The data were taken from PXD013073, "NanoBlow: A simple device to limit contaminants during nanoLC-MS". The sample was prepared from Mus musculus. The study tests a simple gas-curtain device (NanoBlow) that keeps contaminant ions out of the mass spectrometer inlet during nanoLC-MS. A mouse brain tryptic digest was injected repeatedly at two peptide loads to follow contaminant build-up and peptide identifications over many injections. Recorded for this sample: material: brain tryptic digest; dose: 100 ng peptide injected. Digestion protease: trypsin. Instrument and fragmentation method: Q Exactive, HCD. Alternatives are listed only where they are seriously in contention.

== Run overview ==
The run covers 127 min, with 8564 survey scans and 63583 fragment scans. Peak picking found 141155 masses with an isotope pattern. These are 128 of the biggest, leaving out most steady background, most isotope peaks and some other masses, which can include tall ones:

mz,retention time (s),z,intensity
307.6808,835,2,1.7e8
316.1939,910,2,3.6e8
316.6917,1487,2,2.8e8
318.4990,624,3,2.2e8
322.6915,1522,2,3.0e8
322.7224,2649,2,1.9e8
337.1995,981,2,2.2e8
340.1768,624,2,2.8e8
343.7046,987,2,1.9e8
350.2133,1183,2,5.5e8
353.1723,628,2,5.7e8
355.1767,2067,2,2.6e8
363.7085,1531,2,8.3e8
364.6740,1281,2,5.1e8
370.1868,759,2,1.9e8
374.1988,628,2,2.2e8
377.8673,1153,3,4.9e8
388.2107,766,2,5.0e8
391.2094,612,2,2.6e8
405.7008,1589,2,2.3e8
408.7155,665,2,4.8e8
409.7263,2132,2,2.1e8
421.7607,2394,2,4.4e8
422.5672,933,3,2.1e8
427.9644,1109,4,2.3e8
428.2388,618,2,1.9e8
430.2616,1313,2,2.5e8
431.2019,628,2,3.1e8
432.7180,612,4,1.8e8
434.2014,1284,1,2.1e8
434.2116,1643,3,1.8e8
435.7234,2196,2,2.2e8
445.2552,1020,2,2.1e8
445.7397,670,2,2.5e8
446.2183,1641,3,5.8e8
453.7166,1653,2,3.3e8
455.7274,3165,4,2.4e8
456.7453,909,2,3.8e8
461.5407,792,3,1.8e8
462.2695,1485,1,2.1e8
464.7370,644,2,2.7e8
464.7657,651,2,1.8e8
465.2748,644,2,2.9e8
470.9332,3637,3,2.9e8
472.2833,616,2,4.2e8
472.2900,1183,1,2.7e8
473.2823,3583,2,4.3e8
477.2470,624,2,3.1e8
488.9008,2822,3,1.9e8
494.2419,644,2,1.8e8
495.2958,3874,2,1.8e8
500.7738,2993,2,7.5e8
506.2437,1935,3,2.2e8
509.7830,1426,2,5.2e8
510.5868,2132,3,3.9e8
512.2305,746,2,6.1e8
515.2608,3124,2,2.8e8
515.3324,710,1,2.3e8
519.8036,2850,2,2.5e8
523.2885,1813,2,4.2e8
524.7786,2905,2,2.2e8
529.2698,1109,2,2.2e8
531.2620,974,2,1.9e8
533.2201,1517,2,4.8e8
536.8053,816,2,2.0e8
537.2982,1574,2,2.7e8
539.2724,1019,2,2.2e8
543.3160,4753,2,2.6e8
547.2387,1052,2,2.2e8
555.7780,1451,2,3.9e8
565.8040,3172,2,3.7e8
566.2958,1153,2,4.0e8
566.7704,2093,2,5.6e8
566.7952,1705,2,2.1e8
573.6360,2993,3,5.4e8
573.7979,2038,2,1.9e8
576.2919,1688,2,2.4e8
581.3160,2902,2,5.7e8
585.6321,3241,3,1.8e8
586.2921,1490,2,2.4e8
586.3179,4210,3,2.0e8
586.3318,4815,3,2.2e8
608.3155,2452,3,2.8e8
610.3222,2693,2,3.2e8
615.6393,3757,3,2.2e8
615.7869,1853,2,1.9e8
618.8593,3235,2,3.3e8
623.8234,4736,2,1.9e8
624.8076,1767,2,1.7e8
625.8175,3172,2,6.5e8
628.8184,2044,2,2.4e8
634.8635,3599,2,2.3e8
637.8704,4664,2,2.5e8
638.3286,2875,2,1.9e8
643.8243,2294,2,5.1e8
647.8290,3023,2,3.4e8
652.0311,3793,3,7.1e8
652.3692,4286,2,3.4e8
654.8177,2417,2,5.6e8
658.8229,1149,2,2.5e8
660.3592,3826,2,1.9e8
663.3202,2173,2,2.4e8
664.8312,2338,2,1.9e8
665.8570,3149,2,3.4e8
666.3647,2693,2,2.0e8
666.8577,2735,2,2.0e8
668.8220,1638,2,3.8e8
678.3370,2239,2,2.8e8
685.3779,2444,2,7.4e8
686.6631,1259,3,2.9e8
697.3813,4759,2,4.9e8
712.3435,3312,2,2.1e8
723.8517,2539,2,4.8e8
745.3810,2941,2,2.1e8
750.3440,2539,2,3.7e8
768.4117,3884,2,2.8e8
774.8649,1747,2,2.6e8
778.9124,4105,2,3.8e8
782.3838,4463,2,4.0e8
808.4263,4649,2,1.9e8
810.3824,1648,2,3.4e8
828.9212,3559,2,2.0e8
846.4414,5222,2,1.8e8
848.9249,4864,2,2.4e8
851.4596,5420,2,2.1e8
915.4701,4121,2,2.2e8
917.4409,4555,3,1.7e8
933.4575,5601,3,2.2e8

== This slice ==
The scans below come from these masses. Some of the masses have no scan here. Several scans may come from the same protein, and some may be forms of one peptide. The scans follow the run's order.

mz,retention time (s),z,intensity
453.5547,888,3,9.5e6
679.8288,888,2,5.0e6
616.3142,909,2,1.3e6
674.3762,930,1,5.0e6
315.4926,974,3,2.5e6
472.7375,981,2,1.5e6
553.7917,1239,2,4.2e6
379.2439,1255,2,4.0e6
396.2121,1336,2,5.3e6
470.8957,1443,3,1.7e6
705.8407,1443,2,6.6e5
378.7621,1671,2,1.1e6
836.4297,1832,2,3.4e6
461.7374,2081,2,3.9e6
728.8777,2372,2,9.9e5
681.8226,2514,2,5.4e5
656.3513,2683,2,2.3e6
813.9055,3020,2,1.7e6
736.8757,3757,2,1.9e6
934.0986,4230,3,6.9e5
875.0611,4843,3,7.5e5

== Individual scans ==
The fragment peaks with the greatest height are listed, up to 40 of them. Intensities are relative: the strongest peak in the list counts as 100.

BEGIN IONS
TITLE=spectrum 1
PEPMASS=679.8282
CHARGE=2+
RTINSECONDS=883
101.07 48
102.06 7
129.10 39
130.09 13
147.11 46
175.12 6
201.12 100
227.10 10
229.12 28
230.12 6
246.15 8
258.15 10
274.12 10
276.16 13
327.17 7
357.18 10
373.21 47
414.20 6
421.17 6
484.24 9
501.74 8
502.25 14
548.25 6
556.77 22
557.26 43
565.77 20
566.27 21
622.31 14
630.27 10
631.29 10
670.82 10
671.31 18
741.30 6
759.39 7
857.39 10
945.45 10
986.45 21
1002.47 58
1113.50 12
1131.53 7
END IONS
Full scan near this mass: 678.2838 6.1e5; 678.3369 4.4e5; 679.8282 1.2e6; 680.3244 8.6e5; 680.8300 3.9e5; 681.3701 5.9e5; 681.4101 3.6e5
ID: DLQGGEKEEPEK (very high, 99%)
Matched peaks:
| m/z | ion |
|---|---|
| 201.12 | a2 |
| 1002.47 | y9 |
| 101.07 | imm. Q |
| 373.21 | y3 |
| 147.11 | y1 |
| 557.26 | y10-NH3 2+ |
| 129.10 | y1-H2O |
| 229.12 | b2 |
| 556.77 | y10-H2O 2+ |
| 986.45 | b9 |
| 566.27 | y10 2+ iso1 |
| 565.77 | y10 2+ |
| 671.31 | prec-NH3 2+ |
| 502.25 | y4 |
| 622.31 | y11 2+ |
| 276.16 | y2 |
| 130.09 | y1-NH3 |
| 1113.50 | y10-NH3 |
| 945.45 | y8 |
| 227.10 | internal EP |
| 357.18 | b3 |
| 670.82 | prec-H2O 2+ |
| 258.15 | y2-H2O |
| 631.29 | y5 |
| 484.24 | y4-H2O |
| 501.74 | y9 2+ |
| 759.39 | y6 |
| 102.06 | imm. E |
| 414.20 | b4 |

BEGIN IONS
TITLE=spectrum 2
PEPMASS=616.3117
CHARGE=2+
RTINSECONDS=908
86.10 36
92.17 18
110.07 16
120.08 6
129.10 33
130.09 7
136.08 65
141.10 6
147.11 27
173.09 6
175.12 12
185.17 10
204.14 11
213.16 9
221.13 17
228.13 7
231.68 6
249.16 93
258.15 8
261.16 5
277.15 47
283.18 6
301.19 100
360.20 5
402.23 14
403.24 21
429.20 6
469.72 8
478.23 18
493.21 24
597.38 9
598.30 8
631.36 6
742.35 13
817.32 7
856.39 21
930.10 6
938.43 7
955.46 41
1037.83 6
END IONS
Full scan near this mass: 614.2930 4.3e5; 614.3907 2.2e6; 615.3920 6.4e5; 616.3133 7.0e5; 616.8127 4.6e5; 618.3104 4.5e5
ID: YIVNGSHEANK (very high, 99%)
Matched peaks:
| m/z | ion |
|---|---|
| 249.16 | a2 |
| 136.08 | imm. Y |
| 277.15 | b2 |
| 955.46 | y9 |
| 86.10 | imm. L/I |
| 129.10 | y1-H2O |
| 147.11 | y1 |
| 856.39 | y8 |
| 478.23 | y9 2+ |
| 110.07 | imm. H |
| 742.35 | y7 |
| 185.17 | internal IV-CO |
| 213.16 | internal IV |
| 598.30 | y5 |
| 469.72 | y9-NH3 2+ |
| 938.43 | y9-NH3 |
| 130.09 | y1-NH3 |
| 261.16 | y2 |

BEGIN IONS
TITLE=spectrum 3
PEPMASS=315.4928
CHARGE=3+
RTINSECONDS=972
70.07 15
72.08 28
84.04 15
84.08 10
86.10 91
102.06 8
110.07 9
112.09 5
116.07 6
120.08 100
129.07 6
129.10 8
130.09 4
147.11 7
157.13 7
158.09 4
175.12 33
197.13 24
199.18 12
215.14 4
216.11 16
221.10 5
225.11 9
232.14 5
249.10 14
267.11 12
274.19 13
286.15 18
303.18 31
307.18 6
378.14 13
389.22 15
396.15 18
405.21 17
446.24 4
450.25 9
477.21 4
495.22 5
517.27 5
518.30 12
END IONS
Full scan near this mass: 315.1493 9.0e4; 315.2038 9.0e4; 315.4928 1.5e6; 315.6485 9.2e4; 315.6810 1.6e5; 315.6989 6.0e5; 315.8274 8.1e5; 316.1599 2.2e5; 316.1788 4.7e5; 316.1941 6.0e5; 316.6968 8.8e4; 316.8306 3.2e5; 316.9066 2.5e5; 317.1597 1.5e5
ID: EHEVFQR (very high, 99%)
Matched peaks:
| m/z | ion |
|---|---|
| 120.08 | imm. F |
| 175.12 | y1 |
| 303.18 | y2 |
| 72.08 | imm. V |
| 286.15 | y2-NH3 |
| 396.15 | b3 |
| 84.04 | imm. E-H2O |
| 249.10 | b2-H2O |
| 378.14 | b3-H2O |
| 267.11 | b2 |
| 110.07 | imm. H |
| 450.25 | y3 |
| 102.06 | a1 |
| 495.22 | b4 |
| 112.09 | imm. R-NH3 |
| 158.09 | y1-NH3 |
| 477.21 | b4-H2O |

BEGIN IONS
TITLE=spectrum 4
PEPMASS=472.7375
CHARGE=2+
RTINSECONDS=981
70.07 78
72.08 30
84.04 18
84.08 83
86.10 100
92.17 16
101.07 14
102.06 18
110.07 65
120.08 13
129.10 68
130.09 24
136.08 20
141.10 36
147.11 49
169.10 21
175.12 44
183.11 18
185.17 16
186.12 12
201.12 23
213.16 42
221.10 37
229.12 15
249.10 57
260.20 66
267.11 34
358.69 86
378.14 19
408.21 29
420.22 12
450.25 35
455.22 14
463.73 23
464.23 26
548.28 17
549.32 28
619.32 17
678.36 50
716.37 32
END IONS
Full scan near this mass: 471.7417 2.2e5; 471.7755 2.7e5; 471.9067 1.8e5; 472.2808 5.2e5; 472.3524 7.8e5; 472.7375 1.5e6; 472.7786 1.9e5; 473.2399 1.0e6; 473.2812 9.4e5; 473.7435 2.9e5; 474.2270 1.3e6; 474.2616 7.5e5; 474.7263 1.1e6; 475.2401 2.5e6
Same neutral mass as scan 3, at another charge and at about the same time. The peaks in common include scan 3's b2, y1 and y3.
ID: EHEVFQR (very high, 99%)
Matched peaks:
| m/z | ion |
|---|---|
| 110.07 | imm. H |
| 249.10 | b2-H2O |
| 678.36 | y5 |
| 175.12 | y1 |
| 450.25 | y3 |
| 267.11 | b2 |
| 72.08 | imm. V |
| 408.21 | y6 2+ |
| 549.32 | y4 |
| 464.23 | prec-H2O 2+ iso1 |
| 463.73 | prec-H2O 2+ |
| 378.14 | b3-H2O |
| 102.06 | a1 |
| 84.04 | imm. E-H2O |
| 101.07 | imm. Q |
| 120.08 | imm. F |

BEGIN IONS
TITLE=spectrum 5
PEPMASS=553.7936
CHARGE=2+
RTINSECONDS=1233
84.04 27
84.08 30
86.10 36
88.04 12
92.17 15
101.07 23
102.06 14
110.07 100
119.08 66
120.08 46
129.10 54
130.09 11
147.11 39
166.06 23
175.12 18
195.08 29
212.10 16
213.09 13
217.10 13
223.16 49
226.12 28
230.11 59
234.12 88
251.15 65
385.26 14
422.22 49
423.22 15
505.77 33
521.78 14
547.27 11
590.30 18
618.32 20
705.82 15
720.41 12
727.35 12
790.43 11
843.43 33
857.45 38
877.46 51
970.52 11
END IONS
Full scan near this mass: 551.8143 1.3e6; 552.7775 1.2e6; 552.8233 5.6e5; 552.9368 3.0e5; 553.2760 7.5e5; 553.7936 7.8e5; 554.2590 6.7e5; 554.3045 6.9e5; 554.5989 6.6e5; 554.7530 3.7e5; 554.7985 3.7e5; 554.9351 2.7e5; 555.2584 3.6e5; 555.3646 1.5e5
ID: TQSTVENLSK (high, 90%)
Matched peaks:
| m/z | ion |
|---|---|
| 230.11 | b2 |
| 129.10 | y1-H2O |
| 877.46 | y8 |
| 147.11 | y1 |
| 86.10 | imm. L/I |
| 84.08 | imm. K-NH3 |
| 84.04 | imm. E-H2O |
| 101.07 | imm. Q |
| 212.10 | b2-H2O |
| 102.06 | imm. E |
| 213.09 | b2-NH3 |
| 130.09 | y1-NH3 |
| 790.43 | y7 |

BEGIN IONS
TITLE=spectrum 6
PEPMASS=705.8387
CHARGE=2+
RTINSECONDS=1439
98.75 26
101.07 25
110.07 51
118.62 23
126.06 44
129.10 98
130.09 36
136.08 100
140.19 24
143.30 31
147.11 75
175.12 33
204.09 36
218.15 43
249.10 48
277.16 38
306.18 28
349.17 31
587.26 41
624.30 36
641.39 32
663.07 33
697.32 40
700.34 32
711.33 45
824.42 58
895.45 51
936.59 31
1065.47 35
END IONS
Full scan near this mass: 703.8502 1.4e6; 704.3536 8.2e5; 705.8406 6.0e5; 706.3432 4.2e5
ID: YTNHALSYDQAK (very high, 99%)
Matched peaks:
| m/z | ion |
|---|---|
| 136.08 | imm. Y |
| 129.10 | y1-H2O |
| 147.11 | y1 |
| 824.42 | y7 |
| 110.07 | imm. H |
| 895.45 | y8 |
| 711.33 | y6 |
| 218.15 | y2 |
| 587.26 | b5 |
| 697.32 | prec-NH3 2+ |
| 130.09 | y1-NH3 |
| 624.30 | y5 |
| 1065.47 | b9 |
| 700.34 | b6 |
| 101.07 | imm. Q |

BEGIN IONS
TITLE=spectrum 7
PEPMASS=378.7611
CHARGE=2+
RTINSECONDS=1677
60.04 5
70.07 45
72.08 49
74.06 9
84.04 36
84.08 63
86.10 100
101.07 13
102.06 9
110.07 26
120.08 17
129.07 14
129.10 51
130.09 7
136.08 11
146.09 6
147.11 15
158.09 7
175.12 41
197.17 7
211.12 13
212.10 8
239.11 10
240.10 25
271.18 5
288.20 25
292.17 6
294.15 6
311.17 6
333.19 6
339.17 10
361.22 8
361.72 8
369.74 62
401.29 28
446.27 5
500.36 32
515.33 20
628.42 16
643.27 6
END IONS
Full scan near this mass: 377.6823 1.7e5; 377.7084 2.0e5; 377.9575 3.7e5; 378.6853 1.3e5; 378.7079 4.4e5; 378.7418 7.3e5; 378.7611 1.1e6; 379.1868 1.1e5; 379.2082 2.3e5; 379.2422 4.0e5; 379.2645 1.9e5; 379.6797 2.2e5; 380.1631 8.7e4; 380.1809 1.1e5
ID: KILGAVR (moderate, 70%); something unlisted (very low, 30%)
Matched peaks:
| m/z | ion |
|---|---|
| 86.10 | imm. L/I |
| 84.08 | imm. K-NH3 |
| 72.08 | imm. V |
| 175.12 | y1 |
| 515.33 | y5 |
| 628.42 | y6 |
| 158.09 | y1-NH3 |

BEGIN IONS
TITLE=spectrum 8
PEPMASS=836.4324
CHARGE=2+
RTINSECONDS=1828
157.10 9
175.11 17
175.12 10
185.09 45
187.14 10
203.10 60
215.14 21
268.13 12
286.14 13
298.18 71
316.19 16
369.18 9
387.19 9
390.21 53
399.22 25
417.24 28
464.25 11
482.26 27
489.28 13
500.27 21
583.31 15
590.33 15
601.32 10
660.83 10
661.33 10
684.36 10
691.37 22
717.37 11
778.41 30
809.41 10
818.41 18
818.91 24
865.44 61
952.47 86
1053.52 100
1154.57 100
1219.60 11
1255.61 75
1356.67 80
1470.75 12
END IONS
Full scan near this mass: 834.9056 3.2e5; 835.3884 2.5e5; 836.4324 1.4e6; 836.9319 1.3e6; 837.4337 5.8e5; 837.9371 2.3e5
ID: TTITTTTSSSTTVGSAR (very high, 99%)
Matched peaks:
| m/z | ion |
|---|---|
| 1154.57 | y12 |
| 1053.52 | y11 |
| 952.47 | y10 |
| 1356.67 | y14 |
| 1255.61 | y13 |
| 298.18 | b3-H2O |
| 865.44 | y9 |
| 203.10 | b2 |
| 390.21 | y4 |
| 185.09 | b2-H2O |
| 778.41 | y8 |
| 417.24 | b4 |
| 399.22 | b4-H2O |
| 691.37 | y7 |
| 215.14 | internal TI |
| 500.27 | b5-H2O |
| 175.11 | a2 |
| 316.19 | b3 |
| 590.33 | y6 |
| 489.28 | y5 |
| 601.32 | b6-H2O |
| 175.12 | y1 |
| 187.14 | internal TI-CO |
| 157.10 | internal VG |

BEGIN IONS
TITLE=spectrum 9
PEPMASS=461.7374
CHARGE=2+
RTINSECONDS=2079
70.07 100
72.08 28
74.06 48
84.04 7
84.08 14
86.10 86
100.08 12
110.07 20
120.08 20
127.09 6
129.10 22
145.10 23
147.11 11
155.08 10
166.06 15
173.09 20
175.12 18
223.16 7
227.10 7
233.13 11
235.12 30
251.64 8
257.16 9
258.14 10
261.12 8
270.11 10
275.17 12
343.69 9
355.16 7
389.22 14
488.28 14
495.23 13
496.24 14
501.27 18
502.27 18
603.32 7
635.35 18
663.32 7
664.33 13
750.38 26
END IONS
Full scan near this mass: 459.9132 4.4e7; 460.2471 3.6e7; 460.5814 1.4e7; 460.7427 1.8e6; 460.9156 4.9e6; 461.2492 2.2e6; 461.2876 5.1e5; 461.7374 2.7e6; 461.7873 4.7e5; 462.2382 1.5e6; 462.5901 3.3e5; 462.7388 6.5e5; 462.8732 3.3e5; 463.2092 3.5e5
ID: ATDFVVDR (very high, 99%)
Matched peaks:
| m/z | ion |
|---|---|
| 74.06 | imm. T |
| 72.08 | imm. V |
| 750.38 | y6 |
| 145.10 | a2 |
| 120.08 | imm. F |
| 173.09 | b2 |
| 175.12 | y1 |
| 635.35 | y5 |
| 389.22 | y3 |
| 488.28 | y4 |
| 270.11 | b3-H2O |
| 155.08 | b2-H2O |

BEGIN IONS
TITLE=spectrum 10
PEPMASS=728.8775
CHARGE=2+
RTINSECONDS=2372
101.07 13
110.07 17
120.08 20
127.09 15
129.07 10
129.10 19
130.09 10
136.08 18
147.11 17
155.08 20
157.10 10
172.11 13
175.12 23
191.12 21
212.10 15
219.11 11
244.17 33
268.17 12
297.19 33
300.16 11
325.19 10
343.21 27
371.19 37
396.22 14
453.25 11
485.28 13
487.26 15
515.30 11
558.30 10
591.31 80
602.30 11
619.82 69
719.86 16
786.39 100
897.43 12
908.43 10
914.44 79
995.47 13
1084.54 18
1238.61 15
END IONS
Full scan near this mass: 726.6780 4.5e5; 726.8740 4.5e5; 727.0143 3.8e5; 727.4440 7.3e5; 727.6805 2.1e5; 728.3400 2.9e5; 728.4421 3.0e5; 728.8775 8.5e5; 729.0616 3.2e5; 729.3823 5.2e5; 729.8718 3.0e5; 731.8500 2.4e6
ID: AFGPGLQGGNAGSPAR (very high, 99%)
Matched peaks:
| m/z | ion |
|---|---|
| 786.39 | y9 |
| 591.31 | y13 2+ |
| 914.44 | y10 |
| 619.82 | y14 2+ |
| 343.21 | y3 |
| 175.12 | y1 |
| 191.12 | a2 |
| 155.08 | internal GP |
| 120.08 | imm. F |
| 1084.54 | y12 |
| 719.86 | prec-H2O 2+ |
| 212.10 | internal GPG |
| 127.09 | internal GP-CO |
| 487.26 | y5 |
| 1238.61 | y14 |
| 396.22 | internal PGLQ |
| 101.07 | imm. Q |
| 268.17 | internal PGL |
| 897.43 | y10-NH3 |
| 219.11 | b2 |
| 453.25 | internal PGLQG |
| 558.30 | y6 |
| 325.19 | internal GPGL |
| 129.07 | internal AG |

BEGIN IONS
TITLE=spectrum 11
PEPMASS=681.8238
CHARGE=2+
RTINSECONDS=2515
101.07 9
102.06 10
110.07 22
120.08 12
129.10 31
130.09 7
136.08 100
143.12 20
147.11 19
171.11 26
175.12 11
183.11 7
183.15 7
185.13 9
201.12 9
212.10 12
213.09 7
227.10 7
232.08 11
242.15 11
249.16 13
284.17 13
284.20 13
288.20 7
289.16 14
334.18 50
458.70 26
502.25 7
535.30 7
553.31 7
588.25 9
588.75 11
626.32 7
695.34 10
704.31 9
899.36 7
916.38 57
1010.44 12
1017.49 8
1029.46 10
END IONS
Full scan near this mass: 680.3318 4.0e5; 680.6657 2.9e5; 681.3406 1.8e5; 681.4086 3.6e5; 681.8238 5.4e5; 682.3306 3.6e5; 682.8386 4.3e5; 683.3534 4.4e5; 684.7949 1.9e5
ID: VAYLPDC[+57.0215]PEGNK (high, 90%)
Matched peaks:
| m/z | ion |
|---|---|
| 136.08 | imm. Y |
| 916.38 | y8 |
| 334.18 | b3 |
| 129.10 | y1-H2O |
| 171.11 | b2 |
| 458.70 | y8 2+ |
| 143.12 | a2 |
| 147.11 | y1 |
| 102.06 | imm. E |
| 1029.46 | y9 |
| 588.25 | y10-NH3 2+ |
| 704.31 | y6 |
| 213.09 | internal PD |
| 227.10 | internal PE |
| 899.36 | y8-NH3 |
| 130.09 | y1-NH3 |

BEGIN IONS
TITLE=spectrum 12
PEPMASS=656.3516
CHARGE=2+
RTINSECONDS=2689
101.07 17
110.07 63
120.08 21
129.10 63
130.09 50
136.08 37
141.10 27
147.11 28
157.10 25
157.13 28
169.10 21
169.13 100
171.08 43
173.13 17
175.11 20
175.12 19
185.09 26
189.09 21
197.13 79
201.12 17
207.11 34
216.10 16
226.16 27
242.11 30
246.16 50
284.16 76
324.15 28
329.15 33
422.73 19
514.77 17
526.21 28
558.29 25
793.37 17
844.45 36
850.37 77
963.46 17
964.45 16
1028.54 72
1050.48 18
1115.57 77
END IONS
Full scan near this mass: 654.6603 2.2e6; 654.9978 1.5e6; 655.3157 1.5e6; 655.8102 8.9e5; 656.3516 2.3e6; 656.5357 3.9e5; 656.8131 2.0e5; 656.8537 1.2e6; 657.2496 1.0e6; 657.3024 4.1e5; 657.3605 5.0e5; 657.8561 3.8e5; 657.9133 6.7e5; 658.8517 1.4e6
ID: PVSPSPSVLSEGR (moderate, 70%); something unlisted (very low, 30%)
Matched peaks:
| m/z | ion |
|---|---|
| 169.13 | a2 |
| 197.13 | b2 |
| 1115.57 | y11 |
| 284.16 | b3 |
| 1028.54 | y10 |
| 844.45 | y8 |
| 558.29 | y11 2+ |
| 422.73 | y8 2+ |
| 175.12 | y1 |
| 514.77 | y10 2+ |

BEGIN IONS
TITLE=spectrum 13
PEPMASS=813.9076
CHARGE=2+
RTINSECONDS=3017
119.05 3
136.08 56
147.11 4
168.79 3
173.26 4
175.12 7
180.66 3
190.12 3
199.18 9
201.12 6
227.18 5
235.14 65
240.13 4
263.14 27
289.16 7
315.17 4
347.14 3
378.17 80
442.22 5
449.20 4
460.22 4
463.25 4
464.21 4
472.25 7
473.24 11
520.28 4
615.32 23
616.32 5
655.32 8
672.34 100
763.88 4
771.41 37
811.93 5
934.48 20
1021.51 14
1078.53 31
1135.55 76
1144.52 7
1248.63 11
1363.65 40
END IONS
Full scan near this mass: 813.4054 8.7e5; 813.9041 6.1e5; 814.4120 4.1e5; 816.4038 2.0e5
ID: unidentified
Seems to contain ions of: YVDLGGSYVGPTQNR/2 at m/z 813.40, with y1 175.12, b2 263.14, y2 289.16, b3 378.17, y5 615.32, y6 672.34, y7 771.41, y9 1021.51, y10 1078.53, y11 1135.55, y12 1248.63, y13 1363.65

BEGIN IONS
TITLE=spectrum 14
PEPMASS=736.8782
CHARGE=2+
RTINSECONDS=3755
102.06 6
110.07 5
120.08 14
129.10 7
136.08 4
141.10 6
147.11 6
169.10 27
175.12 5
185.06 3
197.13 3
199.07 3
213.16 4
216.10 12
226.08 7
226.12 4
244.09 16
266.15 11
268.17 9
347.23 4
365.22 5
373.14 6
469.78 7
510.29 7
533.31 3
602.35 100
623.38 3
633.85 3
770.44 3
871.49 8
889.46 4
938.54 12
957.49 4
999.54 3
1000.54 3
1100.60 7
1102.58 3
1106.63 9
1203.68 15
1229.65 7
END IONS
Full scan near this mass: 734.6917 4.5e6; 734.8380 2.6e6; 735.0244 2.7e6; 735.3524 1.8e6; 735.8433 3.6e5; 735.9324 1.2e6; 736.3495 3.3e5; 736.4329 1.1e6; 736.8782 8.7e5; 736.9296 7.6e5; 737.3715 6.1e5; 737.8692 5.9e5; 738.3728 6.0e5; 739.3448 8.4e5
ID: NEETQTFIYSLK (high, 90%)
Matched peaks:
| m/z | ion |
|---|---|
| 244.09 | b2 |
| 120.08 | imm. F |
| 216.10 | a2 |
| 871.49 | y7 |
| 510.29 | y4 |
| 226.08 | b2-H2O |
| 1229.65 | y10 |
| 1100.60 | y9 |
| 129.10 | y1-H2O |
| 102.06 | imm. E |
| 373.14 | b3 |
| 147.11 | y1 |
| 347.23 | y3 |
| 136.08 | imm. Y |
| 1000.54 | y8 iso1 |
| 770.44 | y6 |
| 999.54 | y8 |
| 623.38 | y5 |

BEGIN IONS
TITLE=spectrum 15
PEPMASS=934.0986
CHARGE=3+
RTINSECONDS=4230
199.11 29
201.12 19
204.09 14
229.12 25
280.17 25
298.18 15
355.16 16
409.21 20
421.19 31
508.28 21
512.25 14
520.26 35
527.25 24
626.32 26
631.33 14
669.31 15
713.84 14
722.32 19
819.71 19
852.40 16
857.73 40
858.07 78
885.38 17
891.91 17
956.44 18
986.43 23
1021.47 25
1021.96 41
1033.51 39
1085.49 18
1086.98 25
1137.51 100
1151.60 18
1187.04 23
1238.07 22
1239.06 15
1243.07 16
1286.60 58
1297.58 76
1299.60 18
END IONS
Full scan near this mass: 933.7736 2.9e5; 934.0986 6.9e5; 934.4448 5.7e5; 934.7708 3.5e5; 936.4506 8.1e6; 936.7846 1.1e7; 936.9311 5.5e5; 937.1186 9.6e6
ID: IDPTVTMMQVEEKPDVTYSDVGGC[+57.0215]K via the M+1 peak (moderate, 80%); IDPTVTMMQ[+0.9840]VEEKPDVTYSDVGGC[+57.0215]K (very low, 5%)
The 1 Da shift has two readings: isotope or deamidation.
Matched peaks, assuming the first:
| m/z | ion |
|---|---|
| 1137.51 | y20 2+ |
| 858.07 | y23 3+ iso1 |
| 1297.58 | y12 |
| 857.73 | y23 3+ |
| 520.26 | y5 |
| 421.19 | y4 |
| 199.11 | internal PT |
| 1086.98 | y19 2+ |
| 1021.47 | y18 2+ |
| 229.12 | b2 |
| 1187.04 | y21 2+ |
| 986.43 | y9 |
| 1238.07 | b23-H2O 2+ |
| 508.28 | b5-H2O |
| 409.21 | b4-H2O |
| 201.12 | a2 |
| 722.32 | y7 |
| 1085.49 | y10 |
| 885.38 | y8 |
| 891.91 | y16 2+ |
| 298.18 | a3 |

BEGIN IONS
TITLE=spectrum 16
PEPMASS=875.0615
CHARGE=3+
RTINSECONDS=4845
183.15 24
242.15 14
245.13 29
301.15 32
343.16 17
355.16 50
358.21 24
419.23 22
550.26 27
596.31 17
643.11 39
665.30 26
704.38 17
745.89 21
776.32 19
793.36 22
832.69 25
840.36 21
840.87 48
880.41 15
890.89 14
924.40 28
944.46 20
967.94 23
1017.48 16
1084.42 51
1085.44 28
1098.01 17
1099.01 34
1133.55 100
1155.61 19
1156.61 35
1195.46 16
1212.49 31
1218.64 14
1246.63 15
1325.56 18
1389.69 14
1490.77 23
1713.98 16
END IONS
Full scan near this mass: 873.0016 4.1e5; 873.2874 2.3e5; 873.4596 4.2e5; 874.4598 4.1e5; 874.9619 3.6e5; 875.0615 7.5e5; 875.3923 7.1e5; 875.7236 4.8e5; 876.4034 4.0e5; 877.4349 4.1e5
ID: SVNLDQWTPEQIQC[+57.0215]MQDMGNTK (very high, 99%)
Matched peaks:
| m/z | ion |
|---|---|
| 1084.42 | y9 |
| 355.16 | internal PEQ |
| 301.15 | b3 |
| 1212.49 | y10 |
| 924.40 | y8 |
| 550.26 | y5 |
| 665.30 | y6 |
| 419.23 | y4 |
| 793.36 | y7 |
| 840.36 | y14 2+ |
| 944.46 | b8 |
| 776.32 | y7-NH3 |
| 1325.56 | y11 |
| 343.16 | internal NLD |
| 596.31 | internal PEQIQ |
| 1195.46 | y10-NH3 |
| 890.89 | y15 2+ |

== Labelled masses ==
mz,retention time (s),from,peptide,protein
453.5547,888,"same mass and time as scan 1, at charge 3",DLQGGEKEEPEK,Syt2
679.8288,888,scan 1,DLQGGEKEEPEK,Syt2
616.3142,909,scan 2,YIVNGSHEANK,Eif5
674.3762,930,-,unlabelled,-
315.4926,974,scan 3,EHEVFQR,Dnaja2
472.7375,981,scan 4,EHEVFQR,Dnaja2
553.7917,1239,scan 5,TQSTVENLSK,Gk
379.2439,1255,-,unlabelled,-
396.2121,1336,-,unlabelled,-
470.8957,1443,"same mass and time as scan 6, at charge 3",YTNHALSYDQAK,Exog
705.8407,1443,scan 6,YTNHALSYDQAK,Exog
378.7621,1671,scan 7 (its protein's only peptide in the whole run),KILGAVR (uncertain),"Ush1g, if the peptide is right (rests on one peptide)"
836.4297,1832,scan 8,TTITTTTSSSTTVGSAR,Myadm
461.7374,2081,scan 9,ATDFVVDR,Idh2
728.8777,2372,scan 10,AFGPGLQGGNAGSPAR,Flna
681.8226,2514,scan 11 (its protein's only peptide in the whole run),VAYLPDC[+57.0215]PEGNK,Dtx3 (rests on one peptide)
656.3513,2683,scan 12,PVSPSPSVLSEGR (uncertain),"Cadps2, if the peptide is right"
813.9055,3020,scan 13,unlabelled,-
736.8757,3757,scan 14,NEETQTFIYSLK,Fsd1
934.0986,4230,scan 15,IDPTVTMMQVEEKPDVTYSDVGGC[+57.0215]K via the M+1 peak (uncertain),Psmc2
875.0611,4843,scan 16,SVNLDQWTPEQIQC[+57.0215]MQDMGNTK,Smap1